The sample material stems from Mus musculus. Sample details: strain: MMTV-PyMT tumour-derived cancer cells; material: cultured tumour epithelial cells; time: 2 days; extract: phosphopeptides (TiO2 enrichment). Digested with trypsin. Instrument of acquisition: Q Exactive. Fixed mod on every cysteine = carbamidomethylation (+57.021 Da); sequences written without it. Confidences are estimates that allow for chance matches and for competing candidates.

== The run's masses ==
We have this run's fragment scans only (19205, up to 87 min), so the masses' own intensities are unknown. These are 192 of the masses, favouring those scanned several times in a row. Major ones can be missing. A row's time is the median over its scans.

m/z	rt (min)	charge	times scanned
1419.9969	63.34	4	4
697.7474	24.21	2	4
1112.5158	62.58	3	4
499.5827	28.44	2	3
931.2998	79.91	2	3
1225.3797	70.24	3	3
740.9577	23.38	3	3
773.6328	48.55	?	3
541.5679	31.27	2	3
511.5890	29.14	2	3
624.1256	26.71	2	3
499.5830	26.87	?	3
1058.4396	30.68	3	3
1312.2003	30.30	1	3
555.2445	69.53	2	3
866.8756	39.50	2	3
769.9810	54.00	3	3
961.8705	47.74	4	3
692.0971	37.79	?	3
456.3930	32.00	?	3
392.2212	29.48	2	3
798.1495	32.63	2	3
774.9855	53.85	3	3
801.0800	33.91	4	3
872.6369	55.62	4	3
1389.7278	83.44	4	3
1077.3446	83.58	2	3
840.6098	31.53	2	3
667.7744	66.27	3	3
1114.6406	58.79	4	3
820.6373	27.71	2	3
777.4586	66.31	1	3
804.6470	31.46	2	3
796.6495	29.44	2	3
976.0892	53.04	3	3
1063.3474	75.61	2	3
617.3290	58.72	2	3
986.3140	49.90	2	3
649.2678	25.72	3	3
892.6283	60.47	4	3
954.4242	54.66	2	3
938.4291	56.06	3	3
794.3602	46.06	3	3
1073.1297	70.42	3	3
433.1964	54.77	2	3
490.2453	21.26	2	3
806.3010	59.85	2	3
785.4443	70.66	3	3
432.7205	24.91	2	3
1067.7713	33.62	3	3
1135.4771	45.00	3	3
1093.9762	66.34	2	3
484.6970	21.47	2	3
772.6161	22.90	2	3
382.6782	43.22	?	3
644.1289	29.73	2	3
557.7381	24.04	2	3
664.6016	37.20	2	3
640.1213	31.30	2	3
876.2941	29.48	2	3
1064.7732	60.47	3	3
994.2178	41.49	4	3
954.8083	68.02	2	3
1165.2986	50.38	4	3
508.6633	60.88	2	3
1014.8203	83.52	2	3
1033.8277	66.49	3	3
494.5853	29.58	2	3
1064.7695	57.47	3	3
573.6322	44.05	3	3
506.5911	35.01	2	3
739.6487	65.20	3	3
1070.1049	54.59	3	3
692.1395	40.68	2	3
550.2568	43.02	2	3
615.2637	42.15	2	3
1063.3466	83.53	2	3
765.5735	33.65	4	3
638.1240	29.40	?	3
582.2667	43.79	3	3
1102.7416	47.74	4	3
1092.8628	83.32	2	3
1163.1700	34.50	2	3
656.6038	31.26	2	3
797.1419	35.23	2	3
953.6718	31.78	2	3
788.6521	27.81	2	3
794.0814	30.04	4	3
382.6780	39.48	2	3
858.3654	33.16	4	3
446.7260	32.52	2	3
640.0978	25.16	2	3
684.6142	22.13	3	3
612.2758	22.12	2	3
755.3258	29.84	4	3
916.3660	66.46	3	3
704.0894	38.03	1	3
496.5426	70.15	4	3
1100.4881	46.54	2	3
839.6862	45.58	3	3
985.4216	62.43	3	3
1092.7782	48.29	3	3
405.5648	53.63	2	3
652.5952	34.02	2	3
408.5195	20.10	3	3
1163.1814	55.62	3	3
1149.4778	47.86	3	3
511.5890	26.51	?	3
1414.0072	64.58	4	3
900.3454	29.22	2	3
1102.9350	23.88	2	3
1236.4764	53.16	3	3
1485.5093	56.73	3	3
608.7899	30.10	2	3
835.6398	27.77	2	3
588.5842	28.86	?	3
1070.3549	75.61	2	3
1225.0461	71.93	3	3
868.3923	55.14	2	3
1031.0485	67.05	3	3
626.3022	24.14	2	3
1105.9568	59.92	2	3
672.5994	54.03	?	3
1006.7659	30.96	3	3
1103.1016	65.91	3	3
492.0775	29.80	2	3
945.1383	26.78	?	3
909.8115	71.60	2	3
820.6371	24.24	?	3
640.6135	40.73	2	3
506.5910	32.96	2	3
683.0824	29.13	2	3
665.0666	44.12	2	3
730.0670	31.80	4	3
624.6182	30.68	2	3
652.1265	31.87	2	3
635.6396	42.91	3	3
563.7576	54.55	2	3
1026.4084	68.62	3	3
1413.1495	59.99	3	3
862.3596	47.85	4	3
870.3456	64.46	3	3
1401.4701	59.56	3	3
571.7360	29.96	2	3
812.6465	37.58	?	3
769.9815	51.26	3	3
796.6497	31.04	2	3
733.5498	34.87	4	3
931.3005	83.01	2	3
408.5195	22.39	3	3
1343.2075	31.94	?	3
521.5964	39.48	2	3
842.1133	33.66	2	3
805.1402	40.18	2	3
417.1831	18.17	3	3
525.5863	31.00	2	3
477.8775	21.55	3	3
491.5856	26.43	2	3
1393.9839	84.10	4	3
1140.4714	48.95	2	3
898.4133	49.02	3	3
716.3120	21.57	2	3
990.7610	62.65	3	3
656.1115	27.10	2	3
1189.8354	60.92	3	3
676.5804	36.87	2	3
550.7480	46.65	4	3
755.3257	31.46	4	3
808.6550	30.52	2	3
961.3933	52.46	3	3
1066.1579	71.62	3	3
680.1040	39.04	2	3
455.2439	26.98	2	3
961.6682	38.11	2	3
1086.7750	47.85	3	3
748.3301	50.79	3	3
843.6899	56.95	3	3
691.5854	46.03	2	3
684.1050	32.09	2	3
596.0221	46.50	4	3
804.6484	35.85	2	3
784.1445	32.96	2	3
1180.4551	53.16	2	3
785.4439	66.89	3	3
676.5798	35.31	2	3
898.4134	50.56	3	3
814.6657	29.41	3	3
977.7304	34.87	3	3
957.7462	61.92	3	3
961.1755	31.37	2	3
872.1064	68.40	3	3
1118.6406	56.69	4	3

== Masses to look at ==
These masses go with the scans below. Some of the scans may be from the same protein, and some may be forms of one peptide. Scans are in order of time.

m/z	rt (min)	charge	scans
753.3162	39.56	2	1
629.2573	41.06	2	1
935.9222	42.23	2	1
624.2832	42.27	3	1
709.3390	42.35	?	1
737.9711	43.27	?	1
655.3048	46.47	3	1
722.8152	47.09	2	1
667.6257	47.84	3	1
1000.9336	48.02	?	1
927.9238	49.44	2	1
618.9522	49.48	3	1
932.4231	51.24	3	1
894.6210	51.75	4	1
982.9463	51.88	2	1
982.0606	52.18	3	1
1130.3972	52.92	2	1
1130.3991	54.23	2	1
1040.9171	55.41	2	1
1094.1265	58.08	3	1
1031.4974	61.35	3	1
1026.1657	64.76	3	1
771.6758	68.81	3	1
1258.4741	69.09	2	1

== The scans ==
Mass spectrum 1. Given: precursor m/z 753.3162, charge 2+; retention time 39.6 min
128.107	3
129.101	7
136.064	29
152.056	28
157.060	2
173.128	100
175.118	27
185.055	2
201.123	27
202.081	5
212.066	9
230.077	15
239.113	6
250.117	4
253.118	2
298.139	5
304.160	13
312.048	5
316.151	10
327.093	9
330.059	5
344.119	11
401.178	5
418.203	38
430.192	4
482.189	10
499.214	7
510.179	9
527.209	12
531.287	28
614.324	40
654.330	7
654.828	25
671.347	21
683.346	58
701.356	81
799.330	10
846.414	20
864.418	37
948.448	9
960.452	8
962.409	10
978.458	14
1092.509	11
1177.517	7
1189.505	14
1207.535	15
Matched peaks: 175.118 y1 +R, 304.160 y2 +E, 418.203 y3 +N, 531.287 y4 +L, 799.330 y6 +ST(+79.97), 201.123 b2 +SL, 316.151 b3 +D, 430.192 b4 +N, 401.178 y3-NH3, 614.324 y5-H3PO4, 701.356 y6-H3PO4, 864.418 y7-H3PO4, 978.458 y8-H3PO4, 1092.509 y9-H3PO4, 1207.535 y10-H3PO4, 298.139 b3-H2O, 527.209 b5-NH3, 173.128 a2, 202.081 int. DN-CO, 230.077 int. DN, 344.119 int. DNN
Shortlist: {"SLDNNYST(+79.97)LNER": 0.65, "SLDNNYS(+79.97)TLNER": 0.30}

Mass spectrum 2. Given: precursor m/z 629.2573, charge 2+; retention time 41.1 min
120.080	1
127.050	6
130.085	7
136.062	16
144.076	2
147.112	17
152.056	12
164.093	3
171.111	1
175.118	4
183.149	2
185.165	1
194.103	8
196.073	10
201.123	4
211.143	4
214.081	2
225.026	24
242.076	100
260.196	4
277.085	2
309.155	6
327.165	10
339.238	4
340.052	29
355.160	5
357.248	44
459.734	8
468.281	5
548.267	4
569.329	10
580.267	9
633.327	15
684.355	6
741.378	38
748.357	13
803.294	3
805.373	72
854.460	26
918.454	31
Matched peaks: 147.112 y1 +K, 260.196 y2 +L, 357.248 y3 +P, 633.327 y5 +M(+15.99)E, 748.357 y6 +D, 805.373 y7 +G, 918.454 y8 +L, 459.734 y8++, 225.026 b2 +S(+79.97)G, 340.052 b3 +D, 130.085 y1-NH3, 339.238 y3-H2O, 468.281 y4-H2O, 569.329 y5-CH4SO, 684.355 y6-CH4SO, 741.378 y7-CH4SO, 854.460 y8-CH4SO, 127.050 b2-H3PO4, 242.076 b3-H3PO4, 355.160 b4-H3PO4, 803.294 b8-H3PO4, 580.267 parent-H3PO4++, 171.111 int. LG, 183.149 int. PL-CO, 211.143 int. PL, 277.085 int. M(+15.99)E
Shortlist: {"S(+79.97)GDLGDM(+15.99)EPLK": 0.99}

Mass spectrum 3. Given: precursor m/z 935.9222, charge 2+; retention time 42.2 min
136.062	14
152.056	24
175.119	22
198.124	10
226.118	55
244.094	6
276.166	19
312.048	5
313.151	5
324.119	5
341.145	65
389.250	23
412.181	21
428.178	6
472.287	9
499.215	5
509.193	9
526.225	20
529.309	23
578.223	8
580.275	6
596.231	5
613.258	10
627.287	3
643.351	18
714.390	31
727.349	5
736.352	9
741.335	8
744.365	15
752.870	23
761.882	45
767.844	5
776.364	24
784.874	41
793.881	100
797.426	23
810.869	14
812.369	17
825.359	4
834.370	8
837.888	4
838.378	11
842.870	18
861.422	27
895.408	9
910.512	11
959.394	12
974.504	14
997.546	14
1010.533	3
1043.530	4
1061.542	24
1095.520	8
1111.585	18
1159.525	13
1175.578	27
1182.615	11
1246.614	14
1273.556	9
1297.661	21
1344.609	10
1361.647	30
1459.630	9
Matched peaks: 175.119 y1 +R, 276.166 y2 +T, 389.250 y3 +L, 627.287 y5 +GT(+79.97), 741.335 y6 +N, 812.369 y7 +A, 959.394 y8 +M(+15.99), 1159.525 y10 +SL, 1273.556 y11 +N, 1344.609 y12 +A, 1459.630 y13 +D, 842.870 y15++ +PQ, 472.287 y4-H3PO4, 529.309 y5-H3PO4, 643.351 y6-H3PO4, 714.390 y7-H3PO4, 861.422 y8-H3PO4, 974.504 y9-H3PO4, 1061.542 y10-H3PO4, 1095.520 y10-CH4SO, 1175.578 y11-H3PO4, 1246.614 y12-H3PO4, 1361.647 y13-H3PO4, 793.881 y15-H3PO4++, 810.869 y15-CH4SO++, 834.370 y15-NH3++, 580.275 b6-H2O, 895.408 b9-NH3, 198.124 int. PQ-CO, 226.118 int. PQ, 244.094 int. QD, 313.151 int. SPQ, 341.145 int. PQD, 412.181 int. PQDA, 428.178 int. SPQD, 526.225 int. PQDAN, 613.258 int. PQDANS
Shortlist: {"VSPQDANSLM(+15.99)ANGT(+79.97)LTR": 0.98}

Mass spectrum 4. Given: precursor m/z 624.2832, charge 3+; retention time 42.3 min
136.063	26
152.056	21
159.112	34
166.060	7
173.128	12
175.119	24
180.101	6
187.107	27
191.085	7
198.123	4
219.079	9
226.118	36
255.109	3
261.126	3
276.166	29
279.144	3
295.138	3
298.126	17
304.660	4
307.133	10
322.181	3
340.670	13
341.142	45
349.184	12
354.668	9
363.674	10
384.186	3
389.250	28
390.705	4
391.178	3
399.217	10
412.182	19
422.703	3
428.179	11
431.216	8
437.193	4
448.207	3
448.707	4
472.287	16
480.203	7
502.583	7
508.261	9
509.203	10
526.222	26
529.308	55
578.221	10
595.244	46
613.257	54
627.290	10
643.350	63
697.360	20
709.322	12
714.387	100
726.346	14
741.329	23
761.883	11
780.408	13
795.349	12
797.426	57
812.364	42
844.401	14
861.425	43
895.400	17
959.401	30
The same neutral mass as scan 3, at another charge and at about the same time. Shared peaks include scan 3's y1, y2, y3, y5, y6, y7 and y8.
Matched peaks: 175.119 y1 +R, 276.166 y2 +T, 389.250 y3 +L, 627.290 y5 +GT(+79.97), 741.329 y6 +N, 812.364 y7 +A, 959.401 y8 +M(+15.99), 480.203 y8++, 187.107 b2 +VS, 472.287 y4-H3PO4, 529.308 y5-H3PO4, 643.350 y6-H3PO4, 322.181 y6-H3PO4++, 714.387 y7-H3PO4, 861.425 y8-H3PO4, 895.400 y8-CH4SO, 431.216 y8-H3PO4++, 448.207 y8-CH4SO++, 159.112 a2, 191.085 int. M(+15.99)A-CO, 198.123 int. PQ-CO, 219.079 int. M(+15.99)A, 226.118 int. PQ, 261.126 int. LM(+15.99), 341.142 int. PQD, 412.182 int. PQDA, 428.179 int. SPQD, 526.222 int. PQDAN, 613.257 int. PQDANS
Shortlist: {"VSPQDANSLM(+15.99)ANGT(+79.97)LTR": 0.99}

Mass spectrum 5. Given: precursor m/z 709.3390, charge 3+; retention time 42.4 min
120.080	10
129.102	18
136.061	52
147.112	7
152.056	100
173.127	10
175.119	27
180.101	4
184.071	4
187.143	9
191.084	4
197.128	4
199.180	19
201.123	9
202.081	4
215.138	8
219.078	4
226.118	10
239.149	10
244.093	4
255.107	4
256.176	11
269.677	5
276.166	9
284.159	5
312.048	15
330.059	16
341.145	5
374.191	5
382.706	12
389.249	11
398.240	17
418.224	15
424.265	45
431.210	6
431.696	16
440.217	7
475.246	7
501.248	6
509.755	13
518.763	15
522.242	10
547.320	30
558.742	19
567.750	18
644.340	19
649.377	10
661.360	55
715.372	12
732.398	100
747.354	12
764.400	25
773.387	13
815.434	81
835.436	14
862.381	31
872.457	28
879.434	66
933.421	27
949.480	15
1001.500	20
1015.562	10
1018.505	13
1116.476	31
Compared with scan 3, the neutral mass is about 255.17 Da heavier. The peaks in common include that scan's y1, y2 and y3.
Matched peaks: 175.119 y1 +R, 276.166 y2 +T, 389.249 y3 +L, 547.320 y5 +GT, 661.360 y6 +N, 732.398 y7 +A, 879.434 y8 +M(+15.99), 440.217 y8++, 256.176 b2 +VR, 522.242 b4 +VS(+79.97), 747.354 b6 +PQ, 862.381 b7 +D, 431.696 b7++, 933.421 b8 +A, 567.750 b10++ +NS, 644.340 y6-NH3, 715.372 y7-NH3, 815.434 y8-CH4SO, 239.149 b2-NH3, 120.080 b2-NH3++, 424.265 b4-H3PO4, 649.377 b6-H3PO4, 764.400 b7-H3PO4, 382.706 b7-H3PO4++, 835.436 b8-H3PO4, 418.224 b8-H3PO4++, 949.480 b9-H3PO4, 475.246 b9-H3PO4++, 1116.476 b10-H2O, 518.763 b10-H3PO4++, 558.742 b10-H2O++, 173.127 int. SL-CO, 184.071 int. NS-H2O, 187.143 int. TL-CO, 191.084 int. M(+15.99)A-CO, 197.128 int. TL-H2O, 201.123 int. SL, 202.081 int. NS, 215.138 int. TL, 219.078 int. M(+15.99)A, 226.118 int. PQ, 244.093 int. QD, 341.145 int. PQD
Shortlist: {"VRVS(+79.97)PQDANSLM(+15.99)ANGTLTR": 0.99}

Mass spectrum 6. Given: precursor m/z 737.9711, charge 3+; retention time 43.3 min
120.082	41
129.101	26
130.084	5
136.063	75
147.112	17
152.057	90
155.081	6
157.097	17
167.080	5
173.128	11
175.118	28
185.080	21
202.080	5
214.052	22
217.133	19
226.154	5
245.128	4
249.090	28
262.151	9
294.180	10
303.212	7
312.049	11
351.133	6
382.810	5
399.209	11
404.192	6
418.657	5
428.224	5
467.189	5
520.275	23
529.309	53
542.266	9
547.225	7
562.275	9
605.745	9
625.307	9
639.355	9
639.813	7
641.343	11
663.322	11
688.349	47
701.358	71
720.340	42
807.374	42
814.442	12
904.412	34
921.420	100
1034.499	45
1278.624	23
Matched peaks: 175.118 y1 +R, 262.151 y2 +S, 399.209 y3 +H, 562.275 y4 +Y, 663.322 y5 +T, 720.340 y6 +G, 807.374 y7 +S, 404.192 y7++, 921.420 y8 +N, 1034.499 y9 +L, 1278.624 y11 +PF, 639.813 y11++, 249.090 b2 +TM(+15.99), 245.128 y2-NH3, 547.225 b5-H2O, 120.082 imm. F
Shortlist: {"TM(+15.99)TTNS(+79.97)SDPFLNSGTYHSR": 0.25, "TM(+15.99)TT(+79.97)NSSDPFLNSGTYHSR": 0.25, "TM(+15.99)TTNSS(+79.97)DPFLNSGTYHSR": 0.25, "TM(+15.99)T(+79.97)TNSSDPFLNSGTYHSR": 0.20}

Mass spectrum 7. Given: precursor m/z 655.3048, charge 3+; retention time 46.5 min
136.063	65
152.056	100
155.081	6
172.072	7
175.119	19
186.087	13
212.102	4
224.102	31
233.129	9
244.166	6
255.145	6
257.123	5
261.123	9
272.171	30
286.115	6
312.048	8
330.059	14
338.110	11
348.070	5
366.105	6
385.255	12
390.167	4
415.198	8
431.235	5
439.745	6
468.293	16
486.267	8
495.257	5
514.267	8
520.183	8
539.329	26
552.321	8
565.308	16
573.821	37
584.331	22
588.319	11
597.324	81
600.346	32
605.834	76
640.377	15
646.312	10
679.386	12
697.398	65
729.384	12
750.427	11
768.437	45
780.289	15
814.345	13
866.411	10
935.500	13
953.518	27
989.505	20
Matched peaks: 175.119 y1 +R, 272.171 y2 +P, 385.255 y3 +L, 866.411 y8, 172.072 b2 +NG, 286.115 b3 +N, 814.345 b9, 255.145 y2-NH3, 468.293 y4-H3PO4, 539.329 y5-H3PO4, 640.377 y6-H3PO4, 697.398 y7-H3PO4, 768.437 y8-H3PO4, 953.518 y10-H3PO4, 212.102 int. GGP, 257.123 int. GQA, 415.198 int. PGPY, 514.267 int. PGPYV
Shortlist: {"NGNGGPGPYVGQAGTAT(+79.97)LPR": 0.98}

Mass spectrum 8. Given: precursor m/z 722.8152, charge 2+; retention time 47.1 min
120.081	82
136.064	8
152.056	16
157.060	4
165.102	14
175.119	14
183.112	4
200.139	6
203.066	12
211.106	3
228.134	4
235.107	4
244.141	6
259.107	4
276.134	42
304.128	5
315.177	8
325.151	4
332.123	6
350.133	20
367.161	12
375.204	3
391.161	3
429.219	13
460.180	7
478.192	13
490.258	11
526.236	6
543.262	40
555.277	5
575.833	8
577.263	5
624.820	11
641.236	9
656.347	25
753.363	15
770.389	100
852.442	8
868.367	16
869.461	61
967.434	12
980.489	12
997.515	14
Matched peaks: 175.119 y1 +R, 641.236 y5, 868.367 y7 +NL, 967.434 y8 +V, 203.066 b2 +SD, 350.133 b3 +F, 478.192 b4 +Q, 577.263 b5 +V, 244.141 y2-H3PO4, 315.177 y3-H3PO4, 429.219 y4-H3PO4, 543.262 y5-H3PO4, 656.347 y6-H3PO4, 770.389 y7-H3PO4, 869.461 y8-H3PO4, 997.515 y9-H3PO4, 332.123 b3-H2O, 460.180 b4-H2O, 200.139 int. QV-CO, 228.134 int. QV, 276.134 int. FQ, 375.204 int. FQV, 391.161 int. DFQ, 120.081 imm. F
Shortlist: {"SDFQVNLNNAS(+79.97)R": 0.99}

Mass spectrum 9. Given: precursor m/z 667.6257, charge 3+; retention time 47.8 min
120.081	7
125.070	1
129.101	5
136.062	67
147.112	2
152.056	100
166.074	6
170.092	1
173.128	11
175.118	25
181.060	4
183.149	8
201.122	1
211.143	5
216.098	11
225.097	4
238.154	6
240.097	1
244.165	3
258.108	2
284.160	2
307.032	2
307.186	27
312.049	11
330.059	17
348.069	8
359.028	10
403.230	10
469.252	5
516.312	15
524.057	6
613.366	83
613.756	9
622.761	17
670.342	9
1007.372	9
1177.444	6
Matched peaks: 175.118 y1 +R, 403.230 y3 +ID, 516.312 y4 +L, 613.366 y5 +P, 307.186 y5++, 216.098 b2 +SQ, 1007.372 b9, 1177.444 b11-H3PO4
Shortlist: {"SQSSHSYDDS(+79.97)TLPLIDR": 0.60, "SQSSHSYDDST(+79.97)LPLIDR": 0.15}

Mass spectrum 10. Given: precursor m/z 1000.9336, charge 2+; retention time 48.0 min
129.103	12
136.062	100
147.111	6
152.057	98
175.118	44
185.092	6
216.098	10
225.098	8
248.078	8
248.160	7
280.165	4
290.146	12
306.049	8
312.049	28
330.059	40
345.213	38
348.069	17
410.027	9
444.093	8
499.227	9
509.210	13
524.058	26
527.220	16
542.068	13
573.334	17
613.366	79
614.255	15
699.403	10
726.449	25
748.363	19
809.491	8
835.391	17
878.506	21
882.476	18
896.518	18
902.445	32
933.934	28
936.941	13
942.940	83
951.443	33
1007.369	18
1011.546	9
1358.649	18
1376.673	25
Matched peaks: 175.118 y1 +R, 290.146 y2 +D, 613.366 y5 +PLI, 726.449 y6 +L, 216.098 b2 +SQ, 527.220 b5 +SSH, 614.255 b6 +S, 1007.369 b9 +YDD, 809.491 y7-H3PO4, 896.518 y8-H3PO4, 1011.546 y9-H3PO4, 1376.673 y12-H3PO4, 509.210 b5-H2O, 499.227 a5
Shortlist: {"SQSSHSYDDST(+79.97)LPLIDR": 0.65, "SQSSHSYDDS(+79.97)TLPLIDR": 0.30}

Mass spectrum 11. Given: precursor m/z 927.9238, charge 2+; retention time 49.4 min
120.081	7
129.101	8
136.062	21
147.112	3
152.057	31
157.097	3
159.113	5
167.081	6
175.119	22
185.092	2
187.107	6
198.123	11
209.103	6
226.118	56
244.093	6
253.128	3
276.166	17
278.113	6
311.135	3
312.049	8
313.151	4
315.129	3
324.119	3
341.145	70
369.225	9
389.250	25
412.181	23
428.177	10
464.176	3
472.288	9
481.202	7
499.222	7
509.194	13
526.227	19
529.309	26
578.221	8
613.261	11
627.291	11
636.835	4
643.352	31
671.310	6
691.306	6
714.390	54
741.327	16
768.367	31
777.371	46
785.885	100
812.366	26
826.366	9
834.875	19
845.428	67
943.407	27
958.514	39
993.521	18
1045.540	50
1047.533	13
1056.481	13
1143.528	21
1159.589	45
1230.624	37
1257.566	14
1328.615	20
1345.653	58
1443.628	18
Compared with scan 4, the neutral mass is about 15.99 Da lighter. Shared peaks include that scan's b2, y1, y2, y3, y5, y6 and y7. Shifted by that mass: that scan's y8 to 943.407.
Matched peaks: 175.119 y1 +R, 276.166 y2 +T, 389.250 y3 +L, 627.291 y5 +GT(+79.97), 741.327 y6 +N, 812.366 y7 +A, 943.407 y8 +M, 1056.481 y9 +L, 1143.528 y10 +S, 1257.566 y11 +N, 1443.628 y13 +DA, 834.875 y15++ +PQ, 187.107 b2 +VS, 472.288 y4-H3PO4, 529.309 y5-H3PO4, 643.352 y6-H3PO4, 714.390 y7-H3PO4, 845.428 y8-H3PO4, 958.514 y9-H3PO4, 1045.540 y10-H3PO4, 1159.589 y11-H3PO4, 1230.624 y12-H3PO4, 1345.653 y13-H3PO4, 785.885 y15-H3PO4++, 826.366 y15-NH3++, 159.113 a2, 157.097 int. SP-CO, 167.081 int. SP-H2O, 185.092 int. SP, 198.123 int. PQ-CO, 226.118 int. PQ, 244.093 int. QD, 313.151 int. SPQ, 315.129 int. QDA, 341.145 int. PQD, 412.181 int. PQDA, 428.177 int. SPQD, 526.227 int. PQDAN, 613.261 int. PQDANS
Shortlist: {"VSPQDANSLMANGT(+79.97)LTR": 0.99}

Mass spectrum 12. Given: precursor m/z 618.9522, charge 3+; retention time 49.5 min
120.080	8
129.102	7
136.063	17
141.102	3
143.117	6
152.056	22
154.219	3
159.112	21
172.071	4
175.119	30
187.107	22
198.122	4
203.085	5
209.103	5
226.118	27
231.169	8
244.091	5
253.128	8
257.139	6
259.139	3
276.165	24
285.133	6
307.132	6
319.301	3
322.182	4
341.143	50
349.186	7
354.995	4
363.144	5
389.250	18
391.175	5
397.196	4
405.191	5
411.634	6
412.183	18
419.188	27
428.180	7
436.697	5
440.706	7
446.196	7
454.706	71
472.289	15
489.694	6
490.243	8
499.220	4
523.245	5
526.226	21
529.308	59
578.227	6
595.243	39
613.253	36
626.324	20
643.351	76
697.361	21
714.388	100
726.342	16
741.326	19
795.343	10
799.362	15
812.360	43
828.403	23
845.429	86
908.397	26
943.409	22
The same neutral mass as scan 11, in a different charge state and at about the same time. The peaks in common include scan 11's b2, y1, y2, y3, y6, y7 and y8.
Matched peaks: 175.119 y1 +R, 276.165 y2 +T, 389.250 y3 +L, 741.326 y6 +NGT(+79.97), 812.360 y7 +A, 943.409 y8 +M, 187.107 b2 +VS, 799.362 b8, 259.139 y2-NH3, 472.289 y4-H3PO4, 529.308 y5-H3PO4, 643.351 y6-H3PO4, 322.182 y6-H3PO4++, 714.388 y7-H3PO4, 795.343 y7-NH3, 845.429 y8-H3PO4, 159.112 a2, 172.071 int. NG, 198.122 int. PQ-CO, 203.085 int. MA, 226.118 int. PQ, 244.091 int. QD, 341.143 int. PQD, 412.183 int. PQDA, 428.180 int. SPQD, 526.226 int. PQDAN, 613.253 int. PQDANS
Shortlist: {"VSPQDANSLMANGT(+79.97)LTR": 0.99}

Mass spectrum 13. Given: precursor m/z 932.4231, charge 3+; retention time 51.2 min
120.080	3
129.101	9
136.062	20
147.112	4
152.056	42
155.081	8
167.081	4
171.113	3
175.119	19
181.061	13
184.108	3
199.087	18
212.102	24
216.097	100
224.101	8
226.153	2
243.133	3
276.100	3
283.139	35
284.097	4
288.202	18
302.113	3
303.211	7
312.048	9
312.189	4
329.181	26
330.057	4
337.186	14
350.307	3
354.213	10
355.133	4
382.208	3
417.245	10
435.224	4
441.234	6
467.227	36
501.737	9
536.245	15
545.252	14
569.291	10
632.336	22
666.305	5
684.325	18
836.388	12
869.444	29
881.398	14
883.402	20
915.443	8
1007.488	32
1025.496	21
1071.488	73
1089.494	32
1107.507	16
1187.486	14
Matched peaks: 175.119 y1 +R, 288.202 y2 +L, 417.245 y3 +E, 632.336 y5 +SQ, 836.388 y7 +GM(+15.99), 467.227 y8++ +P, 216.097 b2 +SQ, 329.181 b3 +L, 869.444 y8-CH4SO, 915.443 y8-H2O, 435.224 y8-CH4SO++, 501.737 y9-H3PO4++, 1089.494 y10-H3PO4, 545.252 y10-H3PO4++, 283.139 int. PNA, 312.189 int. LPT, 382.208 int. PNAV, 441.234 int. PTLE, 569.291 int. PTLEQ
Shortlist: {"SQLPTLEQDGGTPNAVSS(+79.97)PGM(+15.99)SQELR": 0.85}

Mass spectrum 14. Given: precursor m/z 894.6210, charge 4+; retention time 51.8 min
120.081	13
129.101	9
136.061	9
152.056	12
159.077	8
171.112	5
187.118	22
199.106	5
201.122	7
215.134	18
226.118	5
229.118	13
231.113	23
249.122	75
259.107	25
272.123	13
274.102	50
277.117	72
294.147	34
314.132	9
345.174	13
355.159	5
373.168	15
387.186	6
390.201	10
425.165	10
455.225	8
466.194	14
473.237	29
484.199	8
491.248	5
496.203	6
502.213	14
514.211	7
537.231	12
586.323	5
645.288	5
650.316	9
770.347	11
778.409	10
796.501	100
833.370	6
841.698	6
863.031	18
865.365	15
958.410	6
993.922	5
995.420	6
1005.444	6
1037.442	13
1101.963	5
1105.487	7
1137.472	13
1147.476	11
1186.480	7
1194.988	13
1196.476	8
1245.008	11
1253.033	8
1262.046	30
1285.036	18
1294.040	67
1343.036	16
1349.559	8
Matched peaks: 294.147 y2 +M(+15.99)K, 466.194 y4 +GD, 537.231 y5 +A, 650.316 y6 +L, 778.409 y7 +K, 1343.036 y23++, 277.117 b2 +EF, 390.201 b3 +I, 491.248 b4 +T, 129.101 y1-H2O, 345.174 y3-CH4SO, 1005.444 y9-NH3, 865.365 y15-H3PO4++, 958.410 y16-H3PO4++, 993.922 y17-H3PO4++, 1101.963 y19-H3PO4++, 1137.472 y20-H3PO4++, 1194.988 y21-H3PO4++, 1294.040 y23-H3PO4++, 259.107 b2-H2O, 473.237 b4-H2O, 645.288 b6-H2O, 249.122 a2, 159.077 int. TG, 171.112 int. PT-CO, 199.106 int. PT, 201.122 int. VE-CO, 229.118 int. VE, 272.123 int. GDV, 274.102 int. TGD, 314.132 int. PTD, 355.159 int. EDK-H2O, 373.168 int. EDK, 387.186 int. ITGD, 502.213 int. EEDK, 514.211 int. PTDAE, 120.081 imm. F
Shortlist: {"EFITGDVEPTDAESAWHS(+79.97)ENEEEDKLAGDM(+15.99)K": 0.99}

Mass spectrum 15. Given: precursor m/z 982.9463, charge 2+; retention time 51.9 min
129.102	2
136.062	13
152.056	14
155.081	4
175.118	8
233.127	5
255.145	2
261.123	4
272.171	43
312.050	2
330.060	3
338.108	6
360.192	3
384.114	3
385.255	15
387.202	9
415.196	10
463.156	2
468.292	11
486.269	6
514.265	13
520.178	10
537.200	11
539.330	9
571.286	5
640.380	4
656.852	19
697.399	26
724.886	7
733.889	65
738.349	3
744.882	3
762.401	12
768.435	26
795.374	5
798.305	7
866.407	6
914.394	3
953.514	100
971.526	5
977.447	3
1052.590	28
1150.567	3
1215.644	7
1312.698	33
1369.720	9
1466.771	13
Compared with scan 7, the neutral mass is about 0.99 Da heavier. Shared peaks include scan 7's y1, y2, y3 and y8.
Matched peaks: 175.118 y1 +R, 272.171 y2 +P, 385.255 y3 +L, 738.349 y6 +T(+79.97)AT, 795.374 y7 +G, 866.407 y8 +A, 1150.567 y11 +VGQ, 914.394 b10, 255.145 y2-NH3, 468.292 y4-H2O, 539.330 y5-H2O, 640.380 y6-H3PO4, 697.399 y7-H3PO4, 768.435 y8-H3PO4, 977.447 y9-NH3, 953.514 y10-H3PO4, 1052.590 y11-H3PO4, 1215.644 y12-H3PO4, 1312.698 y13-H3PO4, 656.852 y13-H3PO4++, 1369.720 y14-H3PO4, 1466.771 y15-H3PO4, 733.889 y15-H3PO4++, 762.401 y16-H3PO4++, 384.114 b5-NH3, 537.200 b7-H2O, 798.305 b9-NH3, 155.081 int. GP, 233.127 int. PY-CO, 261.123 int. PY, 360.192 int. PYV, 415.196 int. PGPY, 514.265 int. PGPYV, 571.286 int. PGPYVG
Shortlist: {"N(+0.98)GNGGPGPYVGQAGT(+79.97)ATLPR": 0.55, "NGN(+0.98)GGPGPYVGQAGT(+79.97)ATLPR": 0.35}

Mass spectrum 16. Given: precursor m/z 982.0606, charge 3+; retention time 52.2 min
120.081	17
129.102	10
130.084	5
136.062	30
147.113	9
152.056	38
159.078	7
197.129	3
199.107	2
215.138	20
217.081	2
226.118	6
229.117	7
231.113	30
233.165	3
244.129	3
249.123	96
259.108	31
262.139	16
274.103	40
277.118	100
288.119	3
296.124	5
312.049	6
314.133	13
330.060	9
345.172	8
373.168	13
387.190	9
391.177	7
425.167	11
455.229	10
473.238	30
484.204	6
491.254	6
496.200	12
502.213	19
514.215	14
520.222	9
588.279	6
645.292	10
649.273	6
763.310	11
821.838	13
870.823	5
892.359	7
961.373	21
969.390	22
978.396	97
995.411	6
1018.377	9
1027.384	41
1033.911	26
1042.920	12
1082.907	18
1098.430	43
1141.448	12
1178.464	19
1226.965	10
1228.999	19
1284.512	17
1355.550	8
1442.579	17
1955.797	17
Relative to scan 14, the neutral mass is about 631.29 Da lighter. Recurring here: that scan's b2 and b4. Moved by the same mass, divided by the ion's charge: that scan's y7 to 147.113 (y1 here), y23++ to 1027.384 (y17++ here).
Matched peaks: 147.113 y1 +K, 262.139 y2 +D, 391.177 y3 +E, 520.222 y4 +E, 649.273 y5 +E, 763.310 y6 +N, 892.359 y7 +E, 870.823 y14++, 1027.384 y17++ +PTD, 1141.448 y19++ +VE, 277.118 b2 +EF, 491.254 b4 +IT, 129.102 y1-H2O, 130.084 y1-NH3, 244.129 y2-H2O, 373.168 y3-H2O, 502.213 y4-H2O, 961.373 y8-H3PO4, 1098.430 y9-H3PO4, 1284.512 y10-H3PO4, 1355.550 y11-H3PO4, 1442.579 y12-H3PO4, 821.838 y14-H3PO4++, 1955.797 y17-H3PO4, 978.396 y17-H3PO4++, 1018.377 y17-H2O++, 1042.920 y18-H3PO4++, 1082.907 y18-H2O++, 1178.464 y21-H3PO4++, 1228.999 y22-H3PO4++, 259.108 b2-H2O, 473.238 b4-H2O, 645.292 b6-H2O, 249.123 a2, 159.078 int. TG, 197.129 int. IT-H2O, 199.107 int. PT, 215.138 int. IT, 217.081 int. TD, 229.117 int. VE, 274.103 int. TGD, 288.119 int. TDA, 296.124 int. PTD-H2O, 314.133 int. PTD, 387.190 int. ITGD, 514.215 int. PTDAE, 120.081 imm. F
Shortlist: {"EFITGDVEPTDAESAWHS(+79.97)ENEEEDK": 0.99}

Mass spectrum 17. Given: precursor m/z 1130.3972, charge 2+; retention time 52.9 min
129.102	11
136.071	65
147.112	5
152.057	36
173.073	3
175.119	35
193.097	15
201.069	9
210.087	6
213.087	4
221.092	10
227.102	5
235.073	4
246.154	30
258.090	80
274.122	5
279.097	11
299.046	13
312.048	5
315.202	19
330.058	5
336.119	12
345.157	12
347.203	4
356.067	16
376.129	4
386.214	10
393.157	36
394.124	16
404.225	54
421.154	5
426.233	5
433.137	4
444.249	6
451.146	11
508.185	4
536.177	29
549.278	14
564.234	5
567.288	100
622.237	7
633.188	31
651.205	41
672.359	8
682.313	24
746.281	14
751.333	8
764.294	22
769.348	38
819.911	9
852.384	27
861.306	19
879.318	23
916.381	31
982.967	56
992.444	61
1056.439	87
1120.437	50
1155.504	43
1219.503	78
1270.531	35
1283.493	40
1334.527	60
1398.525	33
Matched peaks: 175.119 y1 +R, 246.154 y2 +A, 347.203 y3 +T, 404.225 y4 +G, 567.288 y5 +Y, 682.313 y6 +D, 769.348 y7 +S, 916.381 y8 +M(+15.99), 1120.437 y10 +GM(+15.99), 1283.493 y11 +Y, 1398.525 y12 +D, 299.046 b2 +S(+79.97)M, 356.067 b3 +G, 386.214 y4-H2O, 549.278 y5-H2O, 751.333 y7-H2O, 852.384 y8-CH4SO, 1056.439 y10-CH4SO, 1219.503 y11-CH4SO, 1334.527 y12-CH4SO, 201.069 b2-H3PO4, 258.090 b3-H3PO4, 421.154 b4-H3PO4, 536.177 b5-H3PO4, 651.205 b6-H3PO4, 764.294 b7-H3PO4, 879.318 b8-H3PO4, 193.097 int. GY-CO, 221.092 int. GY, 235.073 int. M(+15.99)S, 279.097 int. YD, 336.119 int. GYD, 394.124 int. YDD, 451.146 int. GYDD
Shortlist: {"S(+79.97)MGYDDLDYGM(+15.99)M(+15.99)SDYGTAR": 0.99}

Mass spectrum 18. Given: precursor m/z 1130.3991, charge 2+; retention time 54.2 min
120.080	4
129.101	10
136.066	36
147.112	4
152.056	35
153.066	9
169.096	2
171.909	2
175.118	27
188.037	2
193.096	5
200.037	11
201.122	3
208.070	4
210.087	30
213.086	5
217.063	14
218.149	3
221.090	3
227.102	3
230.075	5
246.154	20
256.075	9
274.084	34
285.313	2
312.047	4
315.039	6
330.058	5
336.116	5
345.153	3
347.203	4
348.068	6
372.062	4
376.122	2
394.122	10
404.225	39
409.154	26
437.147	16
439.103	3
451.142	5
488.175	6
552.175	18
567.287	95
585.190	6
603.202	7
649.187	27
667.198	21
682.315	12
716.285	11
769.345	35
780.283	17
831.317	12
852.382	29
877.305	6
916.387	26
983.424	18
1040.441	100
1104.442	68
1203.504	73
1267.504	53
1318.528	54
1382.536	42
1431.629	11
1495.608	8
Same precursor as scan 17. A modification may sit on another residue here, which would move the fragments between the two sites. Recurring here: that scan's y1, y2, y3, y4, y5, y6, y7 and y8.
Matched peaks: 175.118 y1 +R, 246.154 y2 +A, 347.203 y3 +T, 404.225 y4 +G, 567.287 y5 +Y, 682.315 y6 +D, 769.345 y7 +S, 916.387 y8 +M(+15.99), 1104.442 y10 +GM, 1267.504 y11 +Y, 1382.536 y12 +D, 1495.608 y13 +L, 315.039 b2 +S(+79.97)M(+15.99), 372.062 b3 +G, 852.382 y8-CH4SO, 983.424 y9-CH4SO, 1040.441 y10-CH4SO, 1203.504 y11-CH4SO, 1318.528 y12-CH4SO, 217.063 b2-H3PO4, 274.084 b3-H3PO4, 437.147 b4-H3PO4, 552.175 b5-H3PO4, 667.198 b6-H3PO4, 780.283 b7-H3PO4, 193.096 int. GY-CO, 221.090 int. GY, 336.116 int. GYD, 394.122 int. YDD, 451.142 int. GYDD
Shortlist: {"S(+79.97)M(+15.99)GYDDLDYGMM(+15.99)SDYGTAR": 0.95}

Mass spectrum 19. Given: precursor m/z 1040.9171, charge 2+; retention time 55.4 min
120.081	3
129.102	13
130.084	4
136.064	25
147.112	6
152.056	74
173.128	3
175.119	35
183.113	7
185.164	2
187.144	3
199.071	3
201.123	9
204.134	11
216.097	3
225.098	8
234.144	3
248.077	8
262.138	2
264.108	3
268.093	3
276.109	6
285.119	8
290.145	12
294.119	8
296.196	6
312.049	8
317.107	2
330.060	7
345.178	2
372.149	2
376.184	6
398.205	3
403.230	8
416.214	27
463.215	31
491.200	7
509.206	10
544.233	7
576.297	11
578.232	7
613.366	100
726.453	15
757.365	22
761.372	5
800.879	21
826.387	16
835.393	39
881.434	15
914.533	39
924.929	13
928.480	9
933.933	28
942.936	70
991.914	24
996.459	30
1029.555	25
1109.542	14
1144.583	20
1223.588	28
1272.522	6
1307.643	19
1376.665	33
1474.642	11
Matched peaks: 175.119 y1 +R, 290.145 y2 +D, 403.230 y3 +I, 613.366 y5 +PL, 726.453 y6 +L, 914.533 y8 +ST, 1029.555 y9 +D, 1144.583 y10 +D, 1307.643 y11 +Y, 1474.642 y12 +S(+79.97), 216.097 b2 +SQ, 1376.665 y12-H3PO4, 757.365 y13-H3PO4++, 800.879 y14-H3PO4++, 199.071 b2-NH3, 285.119 b3-H3PO4, 372.149 b4-H3PO4, 509.206 b5-H3PO4, 225.098 int. SH
Shortlist: {"SQS(+79.97)SHS(+79.97)YDDSTLPLIDR": 0.65, "S(+79.97)QSSHS(+79.97)YDDSTLPLIDR": 0.20, "SQSS(+79.97)HS(+79.97)YDDSTLPLIDR": 0.15}

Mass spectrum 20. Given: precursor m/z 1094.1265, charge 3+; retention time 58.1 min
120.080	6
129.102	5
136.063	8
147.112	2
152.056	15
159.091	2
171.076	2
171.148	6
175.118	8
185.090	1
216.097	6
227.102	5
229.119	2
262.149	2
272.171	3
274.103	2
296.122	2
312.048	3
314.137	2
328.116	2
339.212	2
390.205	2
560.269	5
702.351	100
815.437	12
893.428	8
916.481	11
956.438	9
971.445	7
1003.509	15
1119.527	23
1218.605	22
Matched peaks: 175.118 y1 +R, 262.149 y2 +S, 390.205 y3 +Q, 702.351 y6 +PSQ, 815.437 y7 +L, 916.481 y8 +T, 1003.509 y9 +S, 1218.605 y11 +SQ, 296.122 b3-H3PO4, 971.445 b9-H3PO4, 185.090 int. PS, 216.097 int. SQ, 274.103 int. DTG, 120.080 imm. F
Shortlist: {"T(+79.97)PDDFLNSVDEM(+15.99)DTGDTISQSTLPSQQSR": 0.35, "TPDDFLNS(+79.97)VDEM(+15.99)DTGDTISQSTLPSQQSR": 0.35, "TPDDFLNSVDEM(+15.99)DT(+79.97)GDTISQSTLPSQQSR": 0.10, "TPDDFLNSVDEM(+15.99)DTGDT(+79.97)ISQSTLPSQQSR": 0.10}

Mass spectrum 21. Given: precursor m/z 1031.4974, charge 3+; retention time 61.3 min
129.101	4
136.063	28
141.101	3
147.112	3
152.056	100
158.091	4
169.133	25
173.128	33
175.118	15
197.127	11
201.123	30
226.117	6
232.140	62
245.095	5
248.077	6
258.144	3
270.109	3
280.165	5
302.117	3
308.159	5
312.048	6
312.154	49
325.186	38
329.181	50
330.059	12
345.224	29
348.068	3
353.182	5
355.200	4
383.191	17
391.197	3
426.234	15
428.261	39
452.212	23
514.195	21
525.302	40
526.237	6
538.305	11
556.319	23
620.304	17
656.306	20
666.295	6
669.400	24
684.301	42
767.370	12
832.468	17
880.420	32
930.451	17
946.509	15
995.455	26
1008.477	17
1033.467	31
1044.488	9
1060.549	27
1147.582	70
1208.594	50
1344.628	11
Matched peaks: 175.118 y1 +R, 232.140 y2 +G, 345.224 y3 +L, 526.237 y4 +T(+79.97), 930.451 y7 +YIQ, 1044.488 y8 +N, 1344.628 y11 +VSN, 201.123 b2 +TV, 329.181 b3 +Q, 426.234 b4 +P, 525.302 b5 +V, 1208.594 b12, 158.091 y1-NH3, 428.261 y4-H3PO4, 556.319 y5-H3PO4, 669.400 y6-H3PO4, 832.468 y7-H3PO4, 946.509 y8-H3PO4, 1060.549 y9-H3PO4, 1147.582 y10-H3PO4, 312.154 b3-NH3, 173.128 a2, 169.133 int. PV-CO, 197.127 int. PV, 226.117 int. QP, 245.095 int. PM(+15.99), 258.144 int. SAV, 270.109 int. GPD, 302.117 int. PM(+15.99)G, 325.186 int. VQP, 383.191 int. PDGL, 391.197 int. NYI, 514.195 int. PM(+15.99)GPD
Shortlist: {"TVQPVPM(+15.99)GPDGLPVDASAVSNNYIQT(+79.97)LGR": 0.99}

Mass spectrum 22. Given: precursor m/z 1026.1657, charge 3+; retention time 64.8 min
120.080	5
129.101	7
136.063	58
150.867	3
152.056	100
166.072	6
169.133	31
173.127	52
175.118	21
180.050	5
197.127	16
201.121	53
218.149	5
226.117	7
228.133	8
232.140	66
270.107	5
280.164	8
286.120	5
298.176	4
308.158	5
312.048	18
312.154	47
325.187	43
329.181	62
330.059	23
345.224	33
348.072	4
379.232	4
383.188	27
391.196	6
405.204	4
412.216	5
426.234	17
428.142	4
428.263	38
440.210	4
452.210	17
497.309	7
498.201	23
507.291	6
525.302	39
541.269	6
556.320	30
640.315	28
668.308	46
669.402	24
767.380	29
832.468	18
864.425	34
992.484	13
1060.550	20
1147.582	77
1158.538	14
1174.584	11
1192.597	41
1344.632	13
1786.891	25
Against scan 21, this peptide measures about 16.00 Da lighter. Shared peaks include that scan's b2, b3, b4, b5, y1, y2, y3 and y11. Moved by the same mass: scan 21's b12 to 1192.597.
Matched peaks: 175.118 y1 +R, 232.140 y2 +G, 345.224 y3 +L, 767.380 y6 +IQT(+79.97), 1158.538 y9 +NNY, 1344.632 y11 +VS, 992.484 y28+++, 201.121 b2 +TV, 329.181 b3 +Q, 426.234 b4 +P, 525.302 b5 +V, 1192.597 b12, 428.263 y4-H3PO4, 556.320 y5-H3PO4, 669.402 y6-H3PO4, 832.468 y7-H3PO4, 1060.550 y9-H3PO4, 1147.582 y10-H3PO4, 1786.891 y17-H3PO4, 312.154 b3-NH3, 507.291 b5-H2O, 1174.584 b12-H2O, 173.127 a2, 497.309 a5, 169.133 int. PV-CO, 197.127 int. PV, 226.117 int. QP, 228.133 int. VQ, 270.107 int. GPD, 286.120 int. PMG, 325.187 int. VQP, 391.196 int. NYI, 498.201 int. PMGPD
Shortlist: {"TVQPVPMGPDGLPVDASAVSNNYIQT(+79.97)LGR": 0.99}

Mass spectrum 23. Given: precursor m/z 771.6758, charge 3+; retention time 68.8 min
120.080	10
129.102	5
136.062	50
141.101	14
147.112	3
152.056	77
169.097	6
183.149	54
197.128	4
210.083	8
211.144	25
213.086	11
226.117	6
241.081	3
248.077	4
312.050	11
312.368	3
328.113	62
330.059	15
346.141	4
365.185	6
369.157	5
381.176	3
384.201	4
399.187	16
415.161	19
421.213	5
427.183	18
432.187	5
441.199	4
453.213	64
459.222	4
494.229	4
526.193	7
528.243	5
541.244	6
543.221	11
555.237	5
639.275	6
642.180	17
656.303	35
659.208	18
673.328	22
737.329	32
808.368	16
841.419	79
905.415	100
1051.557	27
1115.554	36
Matched peaks: 147.112 y1 +K, 365.185 y3 +M(+15.99)A, 494.229 y4 +E, 737.329 y6 +GW, 808.368 y7 +A, 905.415 y8 +P, 453.213 y8++, 1115.554 y10 +PL, 673.328 y18+++, 659.208 b5, 129.102 y1-H2O, 841.419 y8-CH4SO, 421.213 y8-CH4SO++, 1051.557 y10-CH4SO, 432.187 b4-H3PO4, 642.180 b5-NH3, 226.117 int. PAG, 328.113 int. PDD, 427.183 int. PDDV, 441.199 int. IPDD, 541.244 int. PAGWE, 120.080 imm. F
Shortlist: {"QS(+79.97)SFEIPDDVPLPAGWEM(+15.99)AK": 0.45, "QSS(+79.97)FEIPDDVPLPAGWEM(+15.99)AK": 0.45}

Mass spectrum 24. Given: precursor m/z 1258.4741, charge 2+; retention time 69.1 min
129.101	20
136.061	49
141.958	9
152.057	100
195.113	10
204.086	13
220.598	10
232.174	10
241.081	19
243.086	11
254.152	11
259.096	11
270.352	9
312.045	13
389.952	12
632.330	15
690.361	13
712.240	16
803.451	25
Matched peaks: 690.361 b5, 803.451 b6 +L
Shortlist: {"KFVEWLQNAEEES(+79.97)ESEGEES(+79.97)": 0.25, "KFVEWLQNAEEESES(+79.97)EGEES(+79.97)": 0.25, "KFVEWLQNAEEES(+79.97)ES(+79.97)EGEES": 0.10}

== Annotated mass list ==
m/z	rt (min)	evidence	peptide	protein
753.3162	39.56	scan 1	SLDNNYST(+79.97)LNER (site uncertain)	Ctnnd1
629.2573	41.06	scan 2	S(+79.97)GDLGDM(+15.99)EPLK	Ctnnd1
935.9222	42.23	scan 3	VSPQDANSLM(+15.99)ANGT(+79.97)LTR	Ctnnd1
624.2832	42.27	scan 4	VSPQDANSLM(+15.99)ANGT(+79.97)LTR	Ctnnd1
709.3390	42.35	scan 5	VRVS(+79.97)PQDANSLM(+15.99)ANGTLTR	Ctnnd1
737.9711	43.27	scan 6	TM(+15.99)TTNS(+79.97)SDPFLNSGTYHSR (site uncertain)	Yap1
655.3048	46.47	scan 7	NGNGGPGPYVGQAGTAT(+79.97)LPR	Ctnnd1
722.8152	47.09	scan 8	SDFQVNLNNAS(+79.97)R	Ctnnd1
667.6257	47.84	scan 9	SQSSHSYDDS(+79.97)TLPLIDR (uncertain)	Ctnnd1, if the peptide is right
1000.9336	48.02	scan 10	SQSSHSYDDST(+79.97)LPLIDR (site uncertain)	Ctnnd1
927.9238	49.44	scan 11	VSPQDANSLMANGT(+79.97)LTR	Ctnnd1
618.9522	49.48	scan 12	VSPQDANSLMANGT(+79.97)LTR	Ctnnd1
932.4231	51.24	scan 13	SQLPTLEQDGGTPNAVSS(+79.97)PGM(+15.99)SQELR	Yap1
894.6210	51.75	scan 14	EFITGDVEPTDAESAWHS(+79.97)ENEEEDKLAGDM(+15.99)K	Nap1l4
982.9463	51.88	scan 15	N(+0.98)GNGGPGPYVGQAGT(+79.97)ATLPR (uncertain)	Ctnnd1
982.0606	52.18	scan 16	EFITGDVEPTDAESAWHS(+79.97)ENEEEDK	Nap1l4
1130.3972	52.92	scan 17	S(+79.97)MGYDDLDYGM(+15.99)M(+15.99)SDYGTAR	Ctnnd1
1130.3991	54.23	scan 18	S(+79.97)M(+15.99)GYDDLDYGMM(+15.99)SDYGTAR	Ctnnd1
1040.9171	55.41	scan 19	SQS(+79.97)SHS(+79.97)YDDSTLPLIDR (site uncertain)	Ctnnd1
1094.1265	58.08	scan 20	T(+79.97)PDDFLNSVDEM(+15.99)DTGDTISQSTLPSQQSR (site uncertain)	Yap1
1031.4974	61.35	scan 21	TVQPVPM(+15.99)GPDGLPVDASAVSNNYIQT(+79.97)LGR	Ctnnd1
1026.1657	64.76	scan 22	TVQPVPMGPDGLPVDASAVSNNYIQT(+79.97)LGR	Ctnnd1
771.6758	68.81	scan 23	QS(+79.97)SFEIPDDVPLPAGWEM(+15.99)AK (site uncertain)	Yap1
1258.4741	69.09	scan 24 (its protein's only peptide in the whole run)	KFVEWLQNAEEES(+79.97)ESEGEES(+79.97) (only a guess)	Bzw2, if the peptide is right (rests on one peptide)

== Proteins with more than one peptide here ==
- Scans 1, 2, 3, 4, 5, 7, 8, 10, 11, 12, 15, 17, 18, 19, 21 and 22: 9 peptides of Catenin delta-1 (Ctnnd1, P30999). These scans cover residues 44-62, 152-180, 185-204, 288-306, 847-875, 899-910 and 920-930 of its 938 residues. Scan 9 may belong here too.
- Scans 6, 13, 20 and 23: 4 peptides of Transcriptional coactivator YAP1 (Yap1, P46938). These scans cover residues 147-166, 335-379 and 397-425 of its 488 residues.
- Scans 14 and 16: 2 peptides of Nucleosome assembly protein 1-like 4 (Nap1l4, Q78ZA7). These scans cover residues 108-138 of its 375 residues.